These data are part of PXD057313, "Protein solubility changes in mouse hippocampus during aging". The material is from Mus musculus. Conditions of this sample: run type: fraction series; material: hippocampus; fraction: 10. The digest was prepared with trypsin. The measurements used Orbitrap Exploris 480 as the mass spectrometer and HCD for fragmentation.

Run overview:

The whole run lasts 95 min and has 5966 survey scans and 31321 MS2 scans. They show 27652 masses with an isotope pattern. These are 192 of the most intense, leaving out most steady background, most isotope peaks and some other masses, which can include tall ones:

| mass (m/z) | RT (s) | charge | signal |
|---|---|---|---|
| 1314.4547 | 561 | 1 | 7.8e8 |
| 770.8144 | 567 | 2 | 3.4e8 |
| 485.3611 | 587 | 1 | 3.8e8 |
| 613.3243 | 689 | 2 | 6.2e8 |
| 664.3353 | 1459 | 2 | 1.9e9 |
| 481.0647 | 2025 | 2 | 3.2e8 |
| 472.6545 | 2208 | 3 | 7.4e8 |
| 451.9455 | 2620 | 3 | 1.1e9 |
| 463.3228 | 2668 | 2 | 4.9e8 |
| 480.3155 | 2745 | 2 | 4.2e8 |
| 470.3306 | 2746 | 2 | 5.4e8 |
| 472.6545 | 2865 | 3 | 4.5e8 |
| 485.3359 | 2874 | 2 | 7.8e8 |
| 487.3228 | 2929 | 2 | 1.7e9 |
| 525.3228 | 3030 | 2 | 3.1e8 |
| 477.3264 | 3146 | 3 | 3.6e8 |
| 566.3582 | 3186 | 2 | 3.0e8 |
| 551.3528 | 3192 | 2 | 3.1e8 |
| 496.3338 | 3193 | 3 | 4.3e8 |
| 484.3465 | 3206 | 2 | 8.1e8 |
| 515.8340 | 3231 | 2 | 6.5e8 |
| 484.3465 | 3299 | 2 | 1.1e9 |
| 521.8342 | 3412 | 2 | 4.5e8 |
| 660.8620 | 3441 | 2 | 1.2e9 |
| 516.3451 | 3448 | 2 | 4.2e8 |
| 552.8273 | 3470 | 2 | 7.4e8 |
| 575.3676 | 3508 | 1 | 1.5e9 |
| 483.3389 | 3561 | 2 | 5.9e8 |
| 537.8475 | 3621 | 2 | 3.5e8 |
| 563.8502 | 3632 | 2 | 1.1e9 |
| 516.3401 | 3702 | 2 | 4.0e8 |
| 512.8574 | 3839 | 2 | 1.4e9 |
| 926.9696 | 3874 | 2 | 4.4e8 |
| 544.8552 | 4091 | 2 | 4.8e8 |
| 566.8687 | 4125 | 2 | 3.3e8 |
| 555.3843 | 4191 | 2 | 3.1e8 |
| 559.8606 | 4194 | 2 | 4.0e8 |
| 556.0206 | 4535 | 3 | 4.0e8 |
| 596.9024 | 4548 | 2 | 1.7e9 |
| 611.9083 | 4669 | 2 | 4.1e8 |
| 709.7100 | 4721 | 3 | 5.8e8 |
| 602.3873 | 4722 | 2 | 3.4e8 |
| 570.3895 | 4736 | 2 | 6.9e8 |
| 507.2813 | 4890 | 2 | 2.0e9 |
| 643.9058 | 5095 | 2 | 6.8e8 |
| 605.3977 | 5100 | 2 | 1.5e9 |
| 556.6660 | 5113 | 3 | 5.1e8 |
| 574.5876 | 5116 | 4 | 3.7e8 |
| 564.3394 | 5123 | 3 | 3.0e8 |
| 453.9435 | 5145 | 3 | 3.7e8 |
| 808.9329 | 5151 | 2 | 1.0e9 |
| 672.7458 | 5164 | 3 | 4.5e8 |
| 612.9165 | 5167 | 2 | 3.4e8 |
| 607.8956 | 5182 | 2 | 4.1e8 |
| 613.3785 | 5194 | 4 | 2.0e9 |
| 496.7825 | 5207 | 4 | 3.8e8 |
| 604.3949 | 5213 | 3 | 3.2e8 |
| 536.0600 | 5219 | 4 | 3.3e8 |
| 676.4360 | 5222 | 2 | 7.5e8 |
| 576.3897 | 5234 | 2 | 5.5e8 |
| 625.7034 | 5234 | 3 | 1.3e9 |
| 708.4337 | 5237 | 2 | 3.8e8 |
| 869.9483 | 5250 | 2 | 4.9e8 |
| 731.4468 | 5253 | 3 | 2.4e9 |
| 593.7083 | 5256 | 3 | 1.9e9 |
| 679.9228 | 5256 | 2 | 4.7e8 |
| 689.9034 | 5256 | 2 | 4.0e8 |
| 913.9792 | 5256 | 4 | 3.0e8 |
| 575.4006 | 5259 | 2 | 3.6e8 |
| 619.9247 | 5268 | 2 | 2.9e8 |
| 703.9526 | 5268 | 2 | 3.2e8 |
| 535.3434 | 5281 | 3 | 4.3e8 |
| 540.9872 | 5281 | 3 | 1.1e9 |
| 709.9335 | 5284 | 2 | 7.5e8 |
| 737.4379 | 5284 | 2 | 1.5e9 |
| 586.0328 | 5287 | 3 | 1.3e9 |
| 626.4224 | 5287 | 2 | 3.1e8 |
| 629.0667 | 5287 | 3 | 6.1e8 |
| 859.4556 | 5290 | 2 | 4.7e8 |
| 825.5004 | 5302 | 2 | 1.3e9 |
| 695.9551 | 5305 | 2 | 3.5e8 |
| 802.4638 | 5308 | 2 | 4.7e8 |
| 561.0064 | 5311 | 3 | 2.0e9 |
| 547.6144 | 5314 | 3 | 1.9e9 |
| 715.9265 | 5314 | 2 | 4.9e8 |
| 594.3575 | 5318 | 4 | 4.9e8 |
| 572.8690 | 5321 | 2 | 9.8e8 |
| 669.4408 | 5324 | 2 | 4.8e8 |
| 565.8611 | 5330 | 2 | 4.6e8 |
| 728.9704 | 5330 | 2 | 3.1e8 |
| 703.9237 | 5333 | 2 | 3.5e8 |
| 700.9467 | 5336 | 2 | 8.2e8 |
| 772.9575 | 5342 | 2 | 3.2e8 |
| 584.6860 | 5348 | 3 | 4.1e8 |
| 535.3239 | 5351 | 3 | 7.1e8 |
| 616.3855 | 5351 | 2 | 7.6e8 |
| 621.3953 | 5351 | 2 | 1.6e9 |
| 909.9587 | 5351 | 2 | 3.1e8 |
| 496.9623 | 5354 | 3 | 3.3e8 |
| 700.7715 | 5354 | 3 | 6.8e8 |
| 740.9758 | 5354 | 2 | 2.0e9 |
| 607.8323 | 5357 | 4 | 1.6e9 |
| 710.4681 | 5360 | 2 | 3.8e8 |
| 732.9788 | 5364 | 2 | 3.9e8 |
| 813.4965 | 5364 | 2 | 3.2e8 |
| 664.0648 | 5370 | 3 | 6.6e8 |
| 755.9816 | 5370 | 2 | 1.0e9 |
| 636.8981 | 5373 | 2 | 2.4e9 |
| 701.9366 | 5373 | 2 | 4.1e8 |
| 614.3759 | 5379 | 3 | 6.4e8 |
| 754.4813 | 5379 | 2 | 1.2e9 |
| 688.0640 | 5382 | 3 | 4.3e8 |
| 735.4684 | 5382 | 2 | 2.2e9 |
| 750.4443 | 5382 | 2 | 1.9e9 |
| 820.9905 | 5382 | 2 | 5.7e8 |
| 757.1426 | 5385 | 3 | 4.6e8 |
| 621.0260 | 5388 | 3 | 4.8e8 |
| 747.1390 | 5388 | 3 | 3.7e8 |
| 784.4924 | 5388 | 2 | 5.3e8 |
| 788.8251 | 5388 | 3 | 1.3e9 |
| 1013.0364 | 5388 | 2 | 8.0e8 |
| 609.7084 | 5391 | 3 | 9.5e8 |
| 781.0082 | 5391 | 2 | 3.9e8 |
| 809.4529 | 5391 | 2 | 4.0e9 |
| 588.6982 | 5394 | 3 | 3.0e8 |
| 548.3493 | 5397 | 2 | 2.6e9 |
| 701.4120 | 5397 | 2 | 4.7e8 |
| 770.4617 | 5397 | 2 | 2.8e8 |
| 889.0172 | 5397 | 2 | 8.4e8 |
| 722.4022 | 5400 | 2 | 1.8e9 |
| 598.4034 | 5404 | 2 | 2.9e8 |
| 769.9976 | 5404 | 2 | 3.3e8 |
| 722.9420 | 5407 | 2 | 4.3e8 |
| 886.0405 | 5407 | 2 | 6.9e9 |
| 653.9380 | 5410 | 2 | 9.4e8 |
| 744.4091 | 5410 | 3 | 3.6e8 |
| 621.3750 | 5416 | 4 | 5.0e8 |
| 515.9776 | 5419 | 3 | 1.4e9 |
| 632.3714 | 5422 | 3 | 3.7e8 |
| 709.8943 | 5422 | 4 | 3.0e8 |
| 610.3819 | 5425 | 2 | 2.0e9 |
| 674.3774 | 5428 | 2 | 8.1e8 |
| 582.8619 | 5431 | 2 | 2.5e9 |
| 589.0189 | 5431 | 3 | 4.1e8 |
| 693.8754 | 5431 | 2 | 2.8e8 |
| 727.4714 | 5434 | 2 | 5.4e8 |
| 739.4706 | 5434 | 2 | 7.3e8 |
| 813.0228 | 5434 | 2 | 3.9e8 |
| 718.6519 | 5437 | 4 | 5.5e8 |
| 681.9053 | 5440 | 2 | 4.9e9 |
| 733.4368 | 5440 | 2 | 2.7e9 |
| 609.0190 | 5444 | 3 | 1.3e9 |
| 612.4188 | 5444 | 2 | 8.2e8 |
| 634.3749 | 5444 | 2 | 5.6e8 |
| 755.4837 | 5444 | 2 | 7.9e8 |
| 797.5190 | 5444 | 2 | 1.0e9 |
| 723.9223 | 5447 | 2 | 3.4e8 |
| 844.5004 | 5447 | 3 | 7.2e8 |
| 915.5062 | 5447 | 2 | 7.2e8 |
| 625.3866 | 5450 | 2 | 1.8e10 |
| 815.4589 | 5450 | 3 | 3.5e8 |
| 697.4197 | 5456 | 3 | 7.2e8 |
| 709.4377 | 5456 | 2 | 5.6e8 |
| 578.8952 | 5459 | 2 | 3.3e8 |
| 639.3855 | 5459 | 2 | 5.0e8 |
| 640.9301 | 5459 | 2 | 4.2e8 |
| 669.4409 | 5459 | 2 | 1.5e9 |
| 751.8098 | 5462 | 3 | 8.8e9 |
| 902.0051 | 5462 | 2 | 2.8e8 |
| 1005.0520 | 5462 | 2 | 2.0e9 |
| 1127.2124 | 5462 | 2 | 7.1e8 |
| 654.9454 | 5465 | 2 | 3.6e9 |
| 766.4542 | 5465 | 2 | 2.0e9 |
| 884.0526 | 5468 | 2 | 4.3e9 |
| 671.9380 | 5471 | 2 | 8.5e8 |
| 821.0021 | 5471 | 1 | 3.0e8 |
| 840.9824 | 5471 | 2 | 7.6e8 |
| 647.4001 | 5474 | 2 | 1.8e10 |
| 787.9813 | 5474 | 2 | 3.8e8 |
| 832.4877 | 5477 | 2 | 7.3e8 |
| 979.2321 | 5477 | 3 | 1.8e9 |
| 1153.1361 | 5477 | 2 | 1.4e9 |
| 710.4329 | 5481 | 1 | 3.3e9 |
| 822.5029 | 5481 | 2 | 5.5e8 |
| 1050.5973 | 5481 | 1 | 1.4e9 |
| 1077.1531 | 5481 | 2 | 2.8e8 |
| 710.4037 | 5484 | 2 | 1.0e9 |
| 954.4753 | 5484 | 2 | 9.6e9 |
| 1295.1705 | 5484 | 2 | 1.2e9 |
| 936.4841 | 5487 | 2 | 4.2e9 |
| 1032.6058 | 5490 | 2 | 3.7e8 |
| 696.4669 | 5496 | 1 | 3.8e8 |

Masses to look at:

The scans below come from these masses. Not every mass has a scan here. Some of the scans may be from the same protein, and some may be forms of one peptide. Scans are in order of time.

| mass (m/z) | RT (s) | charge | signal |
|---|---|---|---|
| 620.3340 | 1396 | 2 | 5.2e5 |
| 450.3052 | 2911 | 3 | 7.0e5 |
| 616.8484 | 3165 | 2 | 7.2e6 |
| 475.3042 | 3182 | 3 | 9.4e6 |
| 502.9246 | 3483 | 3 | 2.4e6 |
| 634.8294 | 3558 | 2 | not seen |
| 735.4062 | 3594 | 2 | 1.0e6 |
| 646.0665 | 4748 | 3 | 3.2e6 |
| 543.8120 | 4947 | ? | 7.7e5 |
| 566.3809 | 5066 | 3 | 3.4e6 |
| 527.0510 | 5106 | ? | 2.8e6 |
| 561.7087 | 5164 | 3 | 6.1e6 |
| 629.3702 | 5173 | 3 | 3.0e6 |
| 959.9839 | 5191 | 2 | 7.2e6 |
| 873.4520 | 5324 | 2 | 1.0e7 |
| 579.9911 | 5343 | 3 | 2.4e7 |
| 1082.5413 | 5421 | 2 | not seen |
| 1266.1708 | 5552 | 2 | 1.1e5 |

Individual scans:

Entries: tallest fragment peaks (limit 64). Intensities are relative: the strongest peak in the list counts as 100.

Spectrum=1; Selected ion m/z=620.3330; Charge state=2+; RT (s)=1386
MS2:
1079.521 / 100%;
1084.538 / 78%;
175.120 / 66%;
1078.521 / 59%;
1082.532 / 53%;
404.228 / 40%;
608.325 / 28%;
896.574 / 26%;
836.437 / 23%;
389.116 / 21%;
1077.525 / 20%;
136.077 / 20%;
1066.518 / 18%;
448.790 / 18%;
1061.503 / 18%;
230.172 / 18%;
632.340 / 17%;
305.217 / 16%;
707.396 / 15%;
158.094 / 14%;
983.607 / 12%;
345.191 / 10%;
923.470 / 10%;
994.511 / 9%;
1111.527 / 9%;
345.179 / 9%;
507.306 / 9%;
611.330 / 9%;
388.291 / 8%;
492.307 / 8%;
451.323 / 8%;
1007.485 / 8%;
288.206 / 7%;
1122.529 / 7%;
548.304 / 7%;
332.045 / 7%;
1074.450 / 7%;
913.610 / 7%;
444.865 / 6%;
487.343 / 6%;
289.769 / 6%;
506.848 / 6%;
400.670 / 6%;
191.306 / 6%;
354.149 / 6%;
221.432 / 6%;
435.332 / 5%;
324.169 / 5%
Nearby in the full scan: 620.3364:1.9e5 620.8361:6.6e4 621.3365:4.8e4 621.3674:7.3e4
Labelled peaks:
y1-NH3: 158.09
y1: 175.12
cleaved tag: 305.22
y4: 404.23
b3: 608.33
precursor-H2O 2+: 611.33
y6: 632.34
b4: 707.40
b5: 836.44
b6: 923.47
b7: 994.51
Assignment: [TMTpro]-SSEVESAAR (85%)
Protein: Probable RNA polymerase II nuclear localization protein SLC7A6OS (Slc7a6os, Q7TPE5)

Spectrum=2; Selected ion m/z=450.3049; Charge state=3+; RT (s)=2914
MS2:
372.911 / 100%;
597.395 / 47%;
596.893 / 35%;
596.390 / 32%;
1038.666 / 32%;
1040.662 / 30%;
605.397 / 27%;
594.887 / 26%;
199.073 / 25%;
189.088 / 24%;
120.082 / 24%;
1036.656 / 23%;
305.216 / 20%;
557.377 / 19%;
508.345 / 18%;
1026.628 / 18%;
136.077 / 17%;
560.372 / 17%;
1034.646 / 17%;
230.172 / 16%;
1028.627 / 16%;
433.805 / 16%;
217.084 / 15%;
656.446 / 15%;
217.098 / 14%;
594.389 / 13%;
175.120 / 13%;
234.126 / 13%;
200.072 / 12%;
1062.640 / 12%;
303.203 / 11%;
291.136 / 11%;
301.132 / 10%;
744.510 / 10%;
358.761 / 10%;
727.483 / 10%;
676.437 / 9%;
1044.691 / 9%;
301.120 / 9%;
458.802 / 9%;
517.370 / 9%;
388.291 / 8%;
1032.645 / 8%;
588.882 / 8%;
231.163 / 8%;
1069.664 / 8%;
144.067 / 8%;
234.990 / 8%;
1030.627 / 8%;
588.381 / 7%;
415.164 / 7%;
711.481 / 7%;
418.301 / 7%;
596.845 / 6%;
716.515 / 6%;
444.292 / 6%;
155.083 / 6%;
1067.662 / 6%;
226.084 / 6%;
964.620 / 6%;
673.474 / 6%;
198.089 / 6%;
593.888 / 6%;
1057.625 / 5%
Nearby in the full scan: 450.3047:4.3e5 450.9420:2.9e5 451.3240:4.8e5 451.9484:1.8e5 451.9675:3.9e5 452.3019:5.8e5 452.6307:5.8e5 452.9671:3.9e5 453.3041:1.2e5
Labelled peaks:
b1 2+: 231.16
y3 2+: 303.20
cleaved tag: 305.22
y2: 508.35
b2-NH3: 557.38
y3: 605.40
b3-NH3: 656.45
b3: 673.47
y4: 676.44
a4: 716.52
b4-NH3: 727.48
b4: 744.51
Assignment: [TMTpro]-RIVAPGK[TMTpro] (90%)
Protein: Fructose-bisphosphate aldolase A (Aldoa, P05064)

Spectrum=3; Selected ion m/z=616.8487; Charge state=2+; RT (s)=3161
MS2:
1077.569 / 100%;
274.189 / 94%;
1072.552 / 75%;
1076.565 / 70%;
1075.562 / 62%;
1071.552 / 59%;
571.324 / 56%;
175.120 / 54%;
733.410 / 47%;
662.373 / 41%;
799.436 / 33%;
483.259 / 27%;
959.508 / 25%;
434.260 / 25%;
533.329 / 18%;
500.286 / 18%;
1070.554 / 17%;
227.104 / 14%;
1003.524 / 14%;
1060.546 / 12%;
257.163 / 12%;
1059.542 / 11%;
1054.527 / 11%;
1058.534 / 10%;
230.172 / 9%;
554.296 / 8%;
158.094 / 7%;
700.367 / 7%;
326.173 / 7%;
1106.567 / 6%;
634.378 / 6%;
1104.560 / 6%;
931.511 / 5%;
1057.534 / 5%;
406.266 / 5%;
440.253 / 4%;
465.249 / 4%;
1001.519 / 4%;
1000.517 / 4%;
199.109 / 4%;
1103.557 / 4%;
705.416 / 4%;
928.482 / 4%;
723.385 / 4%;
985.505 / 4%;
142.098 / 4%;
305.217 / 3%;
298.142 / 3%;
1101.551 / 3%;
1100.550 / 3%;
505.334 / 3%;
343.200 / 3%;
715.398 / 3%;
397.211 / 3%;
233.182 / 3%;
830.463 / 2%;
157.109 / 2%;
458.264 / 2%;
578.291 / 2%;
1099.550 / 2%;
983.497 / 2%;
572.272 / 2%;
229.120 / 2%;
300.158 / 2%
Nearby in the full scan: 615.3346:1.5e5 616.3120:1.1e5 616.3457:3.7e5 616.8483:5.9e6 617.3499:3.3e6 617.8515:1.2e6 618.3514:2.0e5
Labelled peaks:
y1-H2O: 157.11
y1-NH3: 158.09
y1: 175.12
int. PE-CO: 199.11
int. PE: 227.10
int. VE: 229.12
y2-NH3: 257.16
y2: 274.19
int. EAP: 298.14
int. VEA: 300.16
cleaved tag: 305.22
int. PEV: 326.17
int. VEAP: 397.21
a1: 406.27
b1: 434.26
y4-NH3: 483.26
y4: 500.29
a2: 505.33
b2: 533.33
y5-NH3: 554.30
y5: 571.32
a3: 634.38
b3: 662.37
y6: 700.37
a4: 705.42
b4-H2O: 715.40
b4: 733.41
y7: 799.44
b5: 830.46
a6: 931.51
b6: 959.51
Assignment: [TMTpro]-EVEAPEVR (99%)
Protein: Trafficking protein particle complex subunit 14 (Trappc14, Q3UTZ3)

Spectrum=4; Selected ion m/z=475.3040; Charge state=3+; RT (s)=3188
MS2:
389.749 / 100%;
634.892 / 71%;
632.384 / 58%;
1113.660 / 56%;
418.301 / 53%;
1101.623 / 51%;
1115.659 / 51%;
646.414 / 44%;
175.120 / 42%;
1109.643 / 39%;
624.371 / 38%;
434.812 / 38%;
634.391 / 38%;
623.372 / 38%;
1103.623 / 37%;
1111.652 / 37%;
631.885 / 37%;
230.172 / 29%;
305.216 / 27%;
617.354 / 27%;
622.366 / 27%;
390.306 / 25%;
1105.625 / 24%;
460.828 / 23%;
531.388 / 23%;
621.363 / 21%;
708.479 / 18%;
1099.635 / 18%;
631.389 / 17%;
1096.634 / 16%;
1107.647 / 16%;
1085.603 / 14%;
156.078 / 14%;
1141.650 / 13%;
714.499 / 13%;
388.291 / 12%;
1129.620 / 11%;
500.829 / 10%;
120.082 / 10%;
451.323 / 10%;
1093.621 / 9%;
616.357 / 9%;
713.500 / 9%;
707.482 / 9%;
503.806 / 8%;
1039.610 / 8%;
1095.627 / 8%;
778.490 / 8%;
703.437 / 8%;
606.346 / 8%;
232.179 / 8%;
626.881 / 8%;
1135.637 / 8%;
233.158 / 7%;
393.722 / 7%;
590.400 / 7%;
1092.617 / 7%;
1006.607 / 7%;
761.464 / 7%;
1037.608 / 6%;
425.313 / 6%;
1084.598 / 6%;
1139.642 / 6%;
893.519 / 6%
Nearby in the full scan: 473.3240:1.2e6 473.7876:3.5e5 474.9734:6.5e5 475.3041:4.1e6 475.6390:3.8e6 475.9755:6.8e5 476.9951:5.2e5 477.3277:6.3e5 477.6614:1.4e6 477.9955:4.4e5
Labelled peaks:
y1: 175.12
cleaved tag: 305.22
y4 2+: 389.75
a1: 390.31
b1: 418.30
y6 2+: 503.81
b2: 531.39
y2-NH3: 590.40
b3: 646.41
b4: 703.44
y4-NH3: 761.46
y4: 778.49
y5: 893.52
y6: 1006.61
Assignment: [TMTpro]-ILDGNK[TMTpro]R (95%)
Protein: Transportin-2 (Tnpo2, Q99LG2)

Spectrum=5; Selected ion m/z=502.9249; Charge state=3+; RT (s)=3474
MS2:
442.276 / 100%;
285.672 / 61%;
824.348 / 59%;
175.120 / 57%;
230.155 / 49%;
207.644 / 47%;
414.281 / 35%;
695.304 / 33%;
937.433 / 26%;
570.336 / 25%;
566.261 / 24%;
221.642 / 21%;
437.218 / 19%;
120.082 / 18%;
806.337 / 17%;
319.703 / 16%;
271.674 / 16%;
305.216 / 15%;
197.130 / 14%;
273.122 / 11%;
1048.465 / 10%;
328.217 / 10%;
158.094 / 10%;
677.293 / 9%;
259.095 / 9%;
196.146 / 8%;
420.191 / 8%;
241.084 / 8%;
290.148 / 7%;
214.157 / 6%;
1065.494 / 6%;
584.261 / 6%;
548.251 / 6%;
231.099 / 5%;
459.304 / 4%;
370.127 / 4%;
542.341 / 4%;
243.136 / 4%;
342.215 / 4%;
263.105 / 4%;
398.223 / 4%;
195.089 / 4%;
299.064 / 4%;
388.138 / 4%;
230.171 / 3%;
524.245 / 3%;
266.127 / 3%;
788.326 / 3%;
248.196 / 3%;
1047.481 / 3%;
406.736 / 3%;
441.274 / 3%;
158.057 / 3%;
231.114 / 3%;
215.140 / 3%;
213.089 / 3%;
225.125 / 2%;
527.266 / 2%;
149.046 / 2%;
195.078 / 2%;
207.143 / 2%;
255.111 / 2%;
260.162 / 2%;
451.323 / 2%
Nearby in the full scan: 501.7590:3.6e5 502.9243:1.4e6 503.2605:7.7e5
Labelled peaks:
immonium F: 120.08
y1-NH3: 158.09
y1: 175.12
int. IE-CO: 215.14
b1 2+: 221.64
int. IE-H2O: 225.13
int. EE-CO: 231.10
int. EE-H2O: 241.08
int. IE: 243.14
int. EE: 259.10
int. FD: 263.11
y2-NH3: 273.12
b2 2+: 285.67
y2: 290.15
cleaved tag: 305.22
b3 2+: 342.22
int. EEE-H2O: 370.13
int. EEE: 388.14
b4-NH3 2+: 398.22
b4 2+: 406.74
a1: 414.28
y3-NH3: 420.19
y3: 437.22
b1: 442.28
y8-H2O 2+: 524.25
b6-NH3 2+: 527.27
a2: 542.34
y4-H2O: 548.25
y4: 566.26
b2: 570.34
y5-H2O: 677.29
y5: 695.30
y6-H2O: 806.34
y6: 824.35
y7: 937.43
y8-H2O: 1047.48
y8-NH3: 1048.47
y8: 1065.49
Assignment: [TMTpro]-HQIEEEFDR (99%)
Protein: Huntingtin (Htt, P42859)

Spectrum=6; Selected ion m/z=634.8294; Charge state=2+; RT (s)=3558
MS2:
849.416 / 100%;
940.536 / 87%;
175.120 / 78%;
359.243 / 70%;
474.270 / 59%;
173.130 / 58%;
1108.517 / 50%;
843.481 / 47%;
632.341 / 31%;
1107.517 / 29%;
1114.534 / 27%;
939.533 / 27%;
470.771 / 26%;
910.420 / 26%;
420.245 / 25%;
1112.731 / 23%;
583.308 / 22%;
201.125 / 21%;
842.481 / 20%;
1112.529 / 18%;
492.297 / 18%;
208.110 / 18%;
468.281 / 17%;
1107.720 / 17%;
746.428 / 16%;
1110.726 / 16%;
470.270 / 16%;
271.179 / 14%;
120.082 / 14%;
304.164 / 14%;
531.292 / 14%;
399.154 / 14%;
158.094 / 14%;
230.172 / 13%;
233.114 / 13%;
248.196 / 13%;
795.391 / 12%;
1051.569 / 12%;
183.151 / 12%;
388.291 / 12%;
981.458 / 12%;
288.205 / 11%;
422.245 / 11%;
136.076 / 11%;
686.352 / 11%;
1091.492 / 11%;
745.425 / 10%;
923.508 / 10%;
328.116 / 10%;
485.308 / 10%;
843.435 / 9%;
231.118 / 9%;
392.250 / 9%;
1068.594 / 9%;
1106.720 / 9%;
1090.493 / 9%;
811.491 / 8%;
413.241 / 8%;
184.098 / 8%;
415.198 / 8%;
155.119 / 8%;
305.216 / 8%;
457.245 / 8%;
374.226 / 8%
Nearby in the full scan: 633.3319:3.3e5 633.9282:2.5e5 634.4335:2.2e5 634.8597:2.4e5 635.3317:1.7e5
Labelled peaks:
immonium Y: 136.08
y1-NH3: 158.09
y1: 175.12
y2-NH3: 271.18
y2: 288.21
cleaved tag: 305.22
int. PDD: 328.12
y3: 359.24
a1: 392.25
int. PDDA: 399.15
b1: 420.25
y4-NH3: 457.25
y4: 474.27
b2: 583.31
y6: 686.35
b4: 795.39
y7: 849.42
b5: 910.42
b6: 981.46
Assignment: [TMTpro]-DYPDDAIR (99%)
Protein: Semaphorin-3E (Sema3e, P70275)

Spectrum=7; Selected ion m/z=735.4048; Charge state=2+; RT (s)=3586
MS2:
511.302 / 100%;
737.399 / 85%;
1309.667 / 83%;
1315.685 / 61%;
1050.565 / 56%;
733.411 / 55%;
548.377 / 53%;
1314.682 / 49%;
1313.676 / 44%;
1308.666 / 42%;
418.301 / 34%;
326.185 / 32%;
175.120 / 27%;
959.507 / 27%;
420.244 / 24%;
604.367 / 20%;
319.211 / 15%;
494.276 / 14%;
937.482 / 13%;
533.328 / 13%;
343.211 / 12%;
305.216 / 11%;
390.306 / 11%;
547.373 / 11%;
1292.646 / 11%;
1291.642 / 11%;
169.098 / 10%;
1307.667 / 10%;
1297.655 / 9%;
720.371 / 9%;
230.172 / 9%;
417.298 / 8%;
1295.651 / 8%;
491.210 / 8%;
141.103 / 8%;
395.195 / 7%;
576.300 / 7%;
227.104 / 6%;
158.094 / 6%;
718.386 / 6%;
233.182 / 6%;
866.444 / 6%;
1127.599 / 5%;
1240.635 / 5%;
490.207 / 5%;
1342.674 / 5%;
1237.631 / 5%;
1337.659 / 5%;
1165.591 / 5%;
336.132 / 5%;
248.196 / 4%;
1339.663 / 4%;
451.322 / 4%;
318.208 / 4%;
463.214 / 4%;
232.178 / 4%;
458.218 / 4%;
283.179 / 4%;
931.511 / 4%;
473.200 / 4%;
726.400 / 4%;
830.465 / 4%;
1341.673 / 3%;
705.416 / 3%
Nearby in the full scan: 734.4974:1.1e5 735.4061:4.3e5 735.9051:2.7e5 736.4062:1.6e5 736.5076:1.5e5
Labelled peaks:
int. PA-CO: 141.10
y1-NH3: 158.09
int. PA: 169.10
y1: 175.12
int. EP: 227.10
cleaved tag: 305.22
y3-NH3: 326.19
y3: 343.21
int. PEPA: 395.20
b1: 420.24
y5-NH3: 494.28
y5: 511.30
b2: 533.33
b3: 604.37
a4: 705.42
y7-NH3: 720.37
precursor-H2O 2+: 726.40
b4: 733.41
y7: 737.40
b5: 830.47
y8: 866.44
a6: 931.51
y9: 937.48
b6: 959.51
y10: 1050.57
b8: 1127.60
Assignment: [TMTpro]-DLAEPEPAPAR (99%)
Protein: Zinc finger HIT domain-containing protein 2 (Znhit2, Q9QY66)

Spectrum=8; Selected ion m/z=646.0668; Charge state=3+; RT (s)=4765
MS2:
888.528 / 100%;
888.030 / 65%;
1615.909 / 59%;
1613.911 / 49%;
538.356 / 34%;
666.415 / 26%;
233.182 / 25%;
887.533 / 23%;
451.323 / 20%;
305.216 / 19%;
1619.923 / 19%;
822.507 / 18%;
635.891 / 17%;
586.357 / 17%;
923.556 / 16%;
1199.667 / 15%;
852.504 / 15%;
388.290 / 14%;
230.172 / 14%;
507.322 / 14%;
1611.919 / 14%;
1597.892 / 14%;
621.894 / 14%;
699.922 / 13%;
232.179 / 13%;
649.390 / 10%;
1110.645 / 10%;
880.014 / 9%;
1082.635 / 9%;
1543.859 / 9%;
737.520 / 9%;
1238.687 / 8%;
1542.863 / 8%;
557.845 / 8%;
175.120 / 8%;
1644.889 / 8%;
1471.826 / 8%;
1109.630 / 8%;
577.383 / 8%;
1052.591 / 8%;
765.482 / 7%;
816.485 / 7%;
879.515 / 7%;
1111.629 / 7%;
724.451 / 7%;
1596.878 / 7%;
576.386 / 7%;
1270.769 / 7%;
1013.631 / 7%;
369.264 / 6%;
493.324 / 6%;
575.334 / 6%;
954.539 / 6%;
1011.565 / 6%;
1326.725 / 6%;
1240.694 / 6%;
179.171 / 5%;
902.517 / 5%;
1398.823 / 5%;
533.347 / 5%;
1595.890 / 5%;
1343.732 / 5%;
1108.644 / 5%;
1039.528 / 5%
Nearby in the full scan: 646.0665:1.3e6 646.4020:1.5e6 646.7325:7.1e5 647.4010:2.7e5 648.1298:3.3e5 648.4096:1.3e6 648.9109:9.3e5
Labelled peaks:
cleaved tag: 305.22
b1 2+: 369.26
y1: 451.32
b3 2+: 507.32
y2: 538.36
b4 2+: 557.85
b5 2+: 586.36
b6 2+: 635.89
y3-NH3: 649.39
y3: 666.42
b7 2+: 699.92
b1: 737.52
y4: 765.48
y5: 822.51
y6: 923.56
b3: 1013.63
y7: 1052.59
y8: 1199.67
b6: 1270.77
b7: 1398.82
Assignment: [TMTpro]-K[TMTpro]FETGVQSK[TMTpro] (99%)
Protein: Junctional cadherin 5-associated protein (Jcad, Q5DTX6)

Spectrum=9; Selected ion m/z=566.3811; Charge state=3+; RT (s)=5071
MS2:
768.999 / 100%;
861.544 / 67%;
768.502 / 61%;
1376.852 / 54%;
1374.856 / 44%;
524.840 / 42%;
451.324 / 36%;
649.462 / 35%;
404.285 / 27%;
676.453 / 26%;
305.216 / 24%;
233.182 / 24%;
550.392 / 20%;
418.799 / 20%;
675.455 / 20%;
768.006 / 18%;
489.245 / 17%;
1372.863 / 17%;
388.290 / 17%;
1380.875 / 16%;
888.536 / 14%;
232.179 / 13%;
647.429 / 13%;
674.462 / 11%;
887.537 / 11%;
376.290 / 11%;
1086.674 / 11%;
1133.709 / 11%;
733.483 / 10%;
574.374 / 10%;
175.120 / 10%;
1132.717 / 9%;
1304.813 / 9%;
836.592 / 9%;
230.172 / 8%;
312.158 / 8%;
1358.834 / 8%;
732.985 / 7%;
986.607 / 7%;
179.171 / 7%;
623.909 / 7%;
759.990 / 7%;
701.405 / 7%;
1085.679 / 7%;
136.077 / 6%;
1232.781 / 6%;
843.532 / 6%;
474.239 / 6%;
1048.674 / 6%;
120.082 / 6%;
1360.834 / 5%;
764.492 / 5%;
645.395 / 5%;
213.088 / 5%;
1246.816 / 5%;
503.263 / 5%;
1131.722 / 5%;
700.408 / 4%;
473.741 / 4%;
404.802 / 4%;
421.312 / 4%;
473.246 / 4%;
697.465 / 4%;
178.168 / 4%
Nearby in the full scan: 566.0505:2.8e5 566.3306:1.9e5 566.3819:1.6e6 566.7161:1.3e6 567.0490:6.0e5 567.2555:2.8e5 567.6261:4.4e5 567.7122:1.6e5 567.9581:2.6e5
Labelled peaks:
cleaved tag: 305.22
int. PDV: 312.16
a1: 376.29
b1: 404.29
b2 2+: 418.80
y1: 451.32
b4 2+: 524.84
y2: 550.39
b5 2+: 574.37
b6 2+: 623.91
int. K[TMTpro]PD: 645.40
y6 2+: 647.43
y3: 649.46
y4: 764.49
b2: 836.59
y5-H2O: 843.53
y5: 861.54
b4: 1048.67
b6: 1246.82
Assignment: [TMTpro]-VK[TMTpro]PDVVK[TMTpro] (99%)
Protein: RRP15-like protein (Rrp15, Q9CYX7)

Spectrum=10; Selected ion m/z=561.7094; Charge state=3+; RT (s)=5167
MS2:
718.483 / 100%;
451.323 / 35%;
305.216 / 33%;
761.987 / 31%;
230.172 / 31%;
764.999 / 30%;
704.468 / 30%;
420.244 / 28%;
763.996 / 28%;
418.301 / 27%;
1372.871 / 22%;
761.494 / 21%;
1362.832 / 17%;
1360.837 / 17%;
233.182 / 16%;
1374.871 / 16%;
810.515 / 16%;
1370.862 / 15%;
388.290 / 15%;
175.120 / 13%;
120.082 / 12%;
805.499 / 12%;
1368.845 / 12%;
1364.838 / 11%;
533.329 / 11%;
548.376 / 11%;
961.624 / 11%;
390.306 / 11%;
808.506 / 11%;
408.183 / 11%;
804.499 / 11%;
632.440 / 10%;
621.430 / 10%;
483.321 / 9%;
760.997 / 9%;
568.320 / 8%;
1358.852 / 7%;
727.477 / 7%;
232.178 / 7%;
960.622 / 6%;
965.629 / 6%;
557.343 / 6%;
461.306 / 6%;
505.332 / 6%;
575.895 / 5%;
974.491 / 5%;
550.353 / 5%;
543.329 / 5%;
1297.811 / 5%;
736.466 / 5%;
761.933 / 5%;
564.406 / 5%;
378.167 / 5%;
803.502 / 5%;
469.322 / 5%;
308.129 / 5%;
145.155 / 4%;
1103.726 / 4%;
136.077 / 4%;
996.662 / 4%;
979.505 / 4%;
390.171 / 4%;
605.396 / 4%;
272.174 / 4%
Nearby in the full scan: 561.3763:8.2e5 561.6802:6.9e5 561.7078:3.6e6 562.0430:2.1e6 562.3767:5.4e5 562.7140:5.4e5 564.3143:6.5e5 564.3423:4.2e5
Labelled peaks:
cleaved tag: 305.22
b1: 420.24
y1: 451.32
b3 2+: 483.32
a2: 505.33
b2: 533.33
y2: 564.41
y5 2+: 575.90
y3: 621.43
y6 2+: 632.44
y4: 718.48
b3: 965.63
Assignment: [TMTpro]-DIK[TMTpro]PGLK[TMTpro] (99%)
Protein: SOSS complex subunit B1 (Nabp2, Q8R2Y9)

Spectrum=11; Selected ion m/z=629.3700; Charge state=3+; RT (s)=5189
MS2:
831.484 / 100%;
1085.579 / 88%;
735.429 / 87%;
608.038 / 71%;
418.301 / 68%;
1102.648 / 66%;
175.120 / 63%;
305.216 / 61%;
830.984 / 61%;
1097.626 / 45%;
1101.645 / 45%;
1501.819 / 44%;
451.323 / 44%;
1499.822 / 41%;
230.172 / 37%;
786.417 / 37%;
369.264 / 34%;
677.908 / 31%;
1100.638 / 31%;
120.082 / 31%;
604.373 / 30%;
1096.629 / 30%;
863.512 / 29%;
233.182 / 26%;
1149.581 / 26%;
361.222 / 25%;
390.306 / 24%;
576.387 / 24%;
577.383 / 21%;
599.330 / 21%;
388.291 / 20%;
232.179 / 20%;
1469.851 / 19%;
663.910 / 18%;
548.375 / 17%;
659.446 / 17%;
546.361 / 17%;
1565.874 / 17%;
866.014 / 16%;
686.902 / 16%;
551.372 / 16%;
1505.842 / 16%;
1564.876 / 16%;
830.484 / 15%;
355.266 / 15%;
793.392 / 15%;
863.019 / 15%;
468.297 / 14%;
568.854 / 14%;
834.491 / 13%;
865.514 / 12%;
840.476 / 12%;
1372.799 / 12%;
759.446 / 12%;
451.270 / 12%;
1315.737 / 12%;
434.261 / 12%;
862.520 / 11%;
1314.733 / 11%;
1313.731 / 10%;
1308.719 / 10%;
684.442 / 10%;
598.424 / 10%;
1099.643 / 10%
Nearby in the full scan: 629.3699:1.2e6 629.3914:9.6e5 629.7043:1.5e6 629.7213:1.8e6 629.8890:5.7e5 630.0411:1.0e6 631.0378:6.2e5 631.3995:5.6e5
Labelled peaks:
immonium F: 120.08
y1: 175.12
cleaved tag: 305.22
b1 2+: 369.26
y4-CH4SO: 468.30
b5 2+: 568.85
b6 2+: 604.37
precursor-CH4SO 3+: 608.04
b7 2+: 677.91
y10-CH4SO: 1085.58
y10: 1149.58
Assignment: [TMTpro]-K[TMTpro]PSSQAFPM[Oxidation]IR (90%)
Protein: Protein piccolo (Pclo, Q9QYX7)

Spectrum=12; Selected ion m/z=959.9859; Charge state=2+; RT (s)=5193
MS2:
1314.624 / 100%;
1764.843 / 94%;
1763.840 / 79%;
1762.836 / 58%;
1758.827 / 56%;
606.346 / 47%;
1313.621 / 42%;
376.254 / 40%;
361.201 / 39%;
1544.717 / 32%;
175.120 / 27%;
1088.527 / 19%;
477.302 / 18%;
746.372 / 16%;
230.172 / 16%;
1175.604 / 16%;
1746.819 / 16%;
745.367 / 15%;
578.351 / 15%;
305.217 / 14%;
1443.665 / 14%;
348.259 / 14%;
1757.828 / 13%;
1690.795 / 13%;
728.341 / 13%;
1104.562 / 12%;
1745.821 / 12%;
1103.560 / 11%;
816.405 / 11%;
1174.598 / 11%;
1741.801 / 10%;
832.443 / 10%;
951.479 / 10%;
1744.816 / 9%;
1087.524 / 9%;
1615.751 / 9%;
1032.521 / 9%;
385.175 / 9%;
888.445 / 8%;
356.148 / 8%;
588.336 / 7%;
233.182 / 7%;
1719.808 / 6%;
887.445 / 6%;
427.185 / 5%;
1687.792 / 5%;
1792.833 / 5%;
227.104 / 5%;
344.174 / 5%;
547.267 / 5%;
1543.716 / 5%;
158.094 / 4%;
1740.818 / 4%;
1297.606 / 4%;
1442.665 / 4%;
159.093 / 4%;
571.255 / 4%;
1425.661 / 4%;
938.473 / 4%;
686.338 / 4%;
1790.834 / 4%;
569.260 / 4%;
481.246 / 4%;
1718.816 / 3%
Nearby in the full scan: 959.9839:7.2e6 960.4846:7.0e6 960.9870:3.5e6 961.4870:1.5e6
Labelled peaks:
y1-NH3: 158.09
immonium W: 159.09
y1: 175.12
cleaved tag: 305.22
y2-NH3: 344.17
a1: 348.26
int. EPE: 356.15
y2: 361.20
b1: 376.25
int. PTGE: 385.18
int. PEEA: 427.19
b2: 477.30
y4: 547.27
int. PEEAAA: 569.26
int. PTGEW: 571.26
a3: 578.35
b3-H2O: 588.34
b3: 606.35
y6-NH3: 728.34
y6: 745.37
y7: 816.41
b5: 832.44
y8: 887.45
b7: 1032.52
y10: 1087.52
b8: 1103.56
b8 13C: 1104.56
b9: 1174.60
y12: 1313.62
y13: 1442.67
y14: 1543.72
Assignment: [TMTpro]-ATEPEEAAAPTGEWR (99%)
Protein: Metal transporter CNNM3 (Cnnm3, Q32NY4)

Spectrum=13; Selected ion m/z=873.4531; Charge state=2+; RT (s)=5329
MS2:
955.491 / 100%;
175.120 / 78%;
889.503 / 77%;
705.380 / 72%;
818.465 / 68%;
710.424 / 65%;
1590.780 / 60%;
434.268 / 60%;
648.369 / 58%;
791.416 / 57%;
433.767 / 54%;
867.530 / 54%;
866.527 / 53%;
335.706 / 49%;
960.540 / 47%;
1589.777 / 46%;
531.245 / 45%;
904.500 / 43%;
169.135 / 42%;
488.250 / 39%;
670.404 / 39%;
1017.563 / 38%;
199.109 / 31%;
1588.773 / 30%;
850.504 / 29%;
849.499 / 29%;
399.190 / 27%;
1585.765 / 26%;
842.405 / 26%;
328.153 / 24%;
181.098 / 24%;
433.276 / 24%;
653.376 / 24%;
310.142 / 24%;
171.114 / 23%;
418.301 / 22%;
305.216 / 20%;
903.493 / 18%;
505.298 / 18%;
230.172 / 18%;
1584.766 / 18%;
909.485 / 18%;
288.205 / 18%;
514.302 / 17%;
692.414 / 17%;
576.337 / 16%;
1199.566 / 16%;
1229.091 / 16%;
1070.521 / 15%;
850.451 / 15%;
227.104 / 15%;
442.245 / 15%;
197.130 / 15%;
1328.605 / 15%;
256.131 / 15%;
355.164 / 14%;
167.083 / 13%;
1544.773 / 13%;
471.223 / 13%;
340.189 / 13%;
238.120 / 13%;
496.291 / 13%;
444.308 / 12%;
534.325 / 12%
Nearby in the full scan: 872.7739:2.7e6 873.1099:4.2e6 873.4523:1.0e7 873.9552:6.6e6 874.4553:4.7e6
Labelled peaks:
cleaved tag: 305.22
b2: 505.30
y5: 531.25
b3: 576.34
b4: 705.38
b5: 818.47
b6: 889.50
b7: 960.54
b8: 1017.56
Assignment: [TMTpro]-AEAELAAGPTPTEAN (98%)
Protein: Raftlin (Rftn1, Q6A0D4)

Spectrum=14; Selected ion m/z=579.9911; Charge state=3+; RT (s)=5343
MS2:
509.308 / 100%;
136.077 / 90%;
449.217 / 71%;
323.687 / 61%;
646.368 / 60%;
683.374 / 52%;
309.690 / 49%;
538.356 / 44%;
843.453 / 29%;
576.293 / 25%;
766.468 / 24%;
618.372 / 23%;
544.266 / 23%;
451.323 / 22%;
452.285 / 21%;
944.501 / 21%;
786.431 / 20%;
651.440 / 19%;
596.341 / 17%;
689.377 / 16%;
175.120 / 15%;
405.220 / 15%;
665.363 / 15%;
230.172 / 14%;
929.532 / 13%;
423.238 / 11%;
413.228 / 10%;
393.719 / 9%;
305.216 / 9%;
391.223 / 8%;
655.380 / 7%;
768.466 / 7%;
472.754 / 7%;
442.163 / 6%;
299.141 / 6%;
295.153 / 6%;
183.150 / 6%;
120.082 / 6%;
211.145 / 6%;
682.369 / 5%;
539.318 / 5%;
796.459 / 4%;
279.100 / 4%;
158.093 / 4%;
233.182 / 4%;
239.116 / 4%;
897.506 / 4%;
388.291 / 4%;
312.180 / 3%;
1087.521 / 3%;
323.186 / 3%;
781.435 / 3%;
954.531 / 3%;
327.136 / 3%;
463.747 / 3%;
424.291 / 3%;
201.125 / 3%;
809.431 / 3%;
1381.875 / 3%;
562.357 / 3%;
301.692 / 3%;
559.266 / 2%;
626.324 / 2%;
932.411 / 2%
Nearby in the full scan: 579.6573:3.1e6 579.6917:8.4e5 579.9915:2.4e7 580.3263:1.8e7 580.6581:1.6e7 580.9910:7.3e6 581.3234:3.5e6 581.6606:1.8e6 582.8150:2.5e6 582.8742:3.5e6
Labelled peaks:
immonium F: 120.08
immonium Y: 136.08
int. LS: 201.13
int. YD: 279.10
int. YY-CO: 299.14
cleaved tag: 305.22
b3 2+: 323.69
int. YY: 327.14
b4 2+: 405.22
a1: 424.29
int. YYD: 442.16
y1: 451.32
b1: 452.29
b2: 509.31
y2: 538.36
b6 2+: 544.27
a3: 618.37
b3: 646.37
y3: 651.44
y4: 766.47
a4: 781.44
b4: 809.43
y5: 929.53
b6: 1087.52
Assignment: [TMTpro]-FGHYYDLSK[TMTpro] (99%)
Protein: Elongator complex protein 4 (Elp4, Q9ER73)

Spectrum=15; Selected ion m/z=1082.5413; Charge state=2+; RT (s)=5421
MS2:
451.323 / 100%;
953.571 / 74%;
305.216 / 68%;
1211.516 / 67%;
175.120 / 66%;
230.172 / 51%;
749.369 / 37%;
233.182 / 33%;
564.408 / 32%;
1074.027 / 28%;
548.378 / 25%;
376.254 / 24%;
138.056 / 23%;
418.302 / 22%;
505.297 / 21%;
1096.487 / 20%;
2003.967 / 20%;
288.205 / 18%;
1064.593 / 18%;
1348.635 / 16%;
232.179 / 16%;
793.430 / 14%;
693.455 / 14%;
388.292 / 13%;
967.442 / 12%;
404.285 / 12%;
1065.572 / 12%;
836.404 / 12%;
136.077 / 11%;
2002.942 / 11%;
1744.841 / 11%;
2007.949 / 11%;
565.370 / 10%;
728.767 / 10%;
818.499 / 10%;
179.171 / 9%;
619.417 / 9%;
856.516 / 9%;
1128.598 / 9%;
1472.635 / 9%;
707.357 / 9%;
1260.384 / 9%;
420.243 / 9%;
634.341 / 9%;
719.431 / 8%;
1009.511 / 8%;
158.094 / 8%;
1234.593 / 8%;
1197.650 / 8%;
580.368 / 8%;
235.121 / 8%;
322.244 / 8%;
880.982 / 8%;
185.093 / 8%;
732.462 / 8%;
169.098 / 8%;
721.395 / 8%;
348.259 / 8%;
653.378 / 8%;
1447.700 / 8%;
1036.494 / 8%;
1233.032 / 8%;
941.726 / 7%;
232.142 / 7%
Labelled peaks:
immonium Y: 136.08
cleaved tag: 305.22
a1: 348.26
b1: 376.25
y1: 451.32
b2: 505.30
y2: 564.41
b3: 634.34
y3: 693.46
b4: 749.37
b5: 836.40
y4: 856.52
y5: 953.57
b6: 967.44
precursor-NH3 2+: 1074.03
b7: 1096.49
y7: 1197.65
b8: 1211.52
Assignment: [TMTpro]-AEEDSMEDPYELK[TMTpro] (99%)
Protein: Protein piccolo (Pclo, Q9QYX7)

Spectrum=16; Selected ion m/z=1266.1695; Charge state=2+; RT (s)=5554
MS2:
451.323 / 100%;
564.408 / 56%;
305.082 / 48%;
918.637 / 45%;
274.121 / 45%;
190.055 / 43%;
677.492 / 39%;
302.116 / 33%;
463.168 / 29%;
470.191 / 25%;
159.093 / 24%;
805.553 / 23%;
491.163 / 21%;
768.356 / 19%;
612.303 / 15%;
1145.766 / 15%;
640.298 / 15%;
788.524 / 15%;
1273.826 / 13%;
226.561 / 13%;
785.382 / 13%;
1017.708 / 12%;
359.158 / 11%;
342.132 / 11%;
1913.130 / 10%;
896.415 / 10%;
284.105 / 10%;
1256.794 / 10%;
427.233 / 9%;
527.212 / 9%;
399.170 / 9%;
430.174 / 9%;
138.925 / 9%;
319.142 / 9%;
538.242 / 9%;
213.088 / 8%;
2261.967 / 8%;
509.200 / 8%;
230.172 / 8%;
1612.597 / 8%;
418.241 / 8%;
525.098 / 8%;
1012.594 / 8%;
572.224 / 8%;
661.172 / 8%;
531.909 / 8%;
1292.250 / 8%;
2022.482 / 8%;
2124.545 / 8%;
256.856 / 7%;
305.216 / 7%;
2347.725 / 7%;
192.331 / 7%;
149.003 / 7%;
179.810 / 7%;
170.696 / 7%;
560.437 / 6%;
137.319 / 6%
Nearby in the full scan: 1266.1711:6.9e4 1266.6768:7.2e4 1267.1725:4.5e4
Labelled peaks:
immonium W: 159.09
b1: 190.06
int. PD: 213.09
int. DW-CO: 274.12
int. DW: 302.12
b2: 305.08
cleaved tag: 305.22
int. PDE: 342.13
int. QGLQ: 427.23
int. DWQ: 430.17
y1: 451.32
a3: 463.17
int. QPDE: 470.19
b3: 491.16
int. PDEQG: 527.21
y2: 564.41
int. PDEQGL: 640.30
y3: 677.49
y4-NH3: 788.52
y4: 805.55
y5: 918.64
y6: 1017.71
y7: 1145.77
y8-NH3: 1256.79
y8: 1273.83
y14: 1913.13
Assignment: [Acetyl]-M[Oxidation]DWQPDEQGLQQVLQLLK[TMTpro] (99%)
Protein: Transportin-2 (Tnpo2, Q99LG2)

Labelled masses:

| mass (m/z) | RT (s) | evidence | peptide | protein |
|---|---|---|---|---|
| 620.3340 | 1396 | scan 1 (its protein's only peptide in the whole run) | [TMTpro]-SSEVESAAR | Slc7a6os (rests on one peptide) |
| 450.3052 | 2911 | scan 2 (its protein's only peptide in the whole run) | [TMTpro]-RIVAPGK[TMTpro] | Aldoa (rests on one peptide) |
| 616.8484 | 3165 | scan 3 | [TMTpro]-EVEAPEVR | Trappc14 |
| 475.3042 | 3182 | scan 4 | [TMTpro]-ILDGNK[TMTpro]R | Tnpo2 |
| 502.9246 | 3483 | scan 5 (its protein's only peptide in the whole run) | [TMTpro]-HQIEEEFDR | Htt (rests on one peptide) |
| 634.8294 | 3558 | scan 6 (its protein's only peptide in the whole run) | [TMTpro]-DYPDDAIR | Sema3e (rests on one peptide) |
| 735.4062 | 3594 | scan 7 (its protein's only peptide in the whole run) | [TMTpro]-DLAEPEPAPAR | Znhit2 (rests on one peptide) |
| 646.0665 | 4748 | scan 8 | [TMTpro]-K[TMTpro]FETGVQSK[TMTpro] | Jcad |
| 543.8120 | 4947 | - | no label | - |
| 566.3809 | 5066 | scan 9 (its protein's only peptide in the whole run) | [TMTpro]-VK[TMTpro]PDVVK[TMTpro] | Rrp15 (rests on one peptide) |
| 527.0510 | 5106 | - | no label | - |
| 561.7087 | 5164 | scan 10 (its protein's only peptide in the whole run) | [TMTpro]-DIK[TMTpro]PGLK[TMTpro] | Nabp2 (rests on one peptide) |
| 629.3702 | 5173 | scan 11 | [TMTpro]-K[TMTpro]PSSQAFPM[Oxidation]IR | Pclo |
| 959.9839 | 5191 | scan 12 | [TMTpro]-ATEPEEAAAPTGEWR | Cnnm3 |
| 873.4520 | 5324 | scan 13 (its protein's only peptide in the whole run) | [TMTpro]-AEAELAAGPTPTEAN | Rftn1 (rests on one peptide) |
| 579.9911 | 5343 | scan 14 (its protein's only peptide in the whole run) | [TMTpro]-FGHYYDLSK[TMTpro] | Elp4 (rests on one peptide) |
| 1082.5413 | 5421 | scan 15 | [TMTpro]-AEEDSMEDPYELK[TMTpro] | Pclo |
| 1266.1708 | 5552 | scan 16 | [Acetyl]-M[Oxidation]DWQPDEQGLQQVLQLLK[TMTpro] | Tnpo2 |

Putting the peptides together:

- Scans 4 and 16: 2 peptides of Transportin-2 (Tnpo2, Q99LG2). These scans cover residues 1-18 and 486-492 of its 887 residues.
- Scans 11 and 15: 2 peptides of Protein piccolo (Pclo, Q9QYX7). These scans cover residues 2766-2776 and 4038-4050 of its 5068 residues.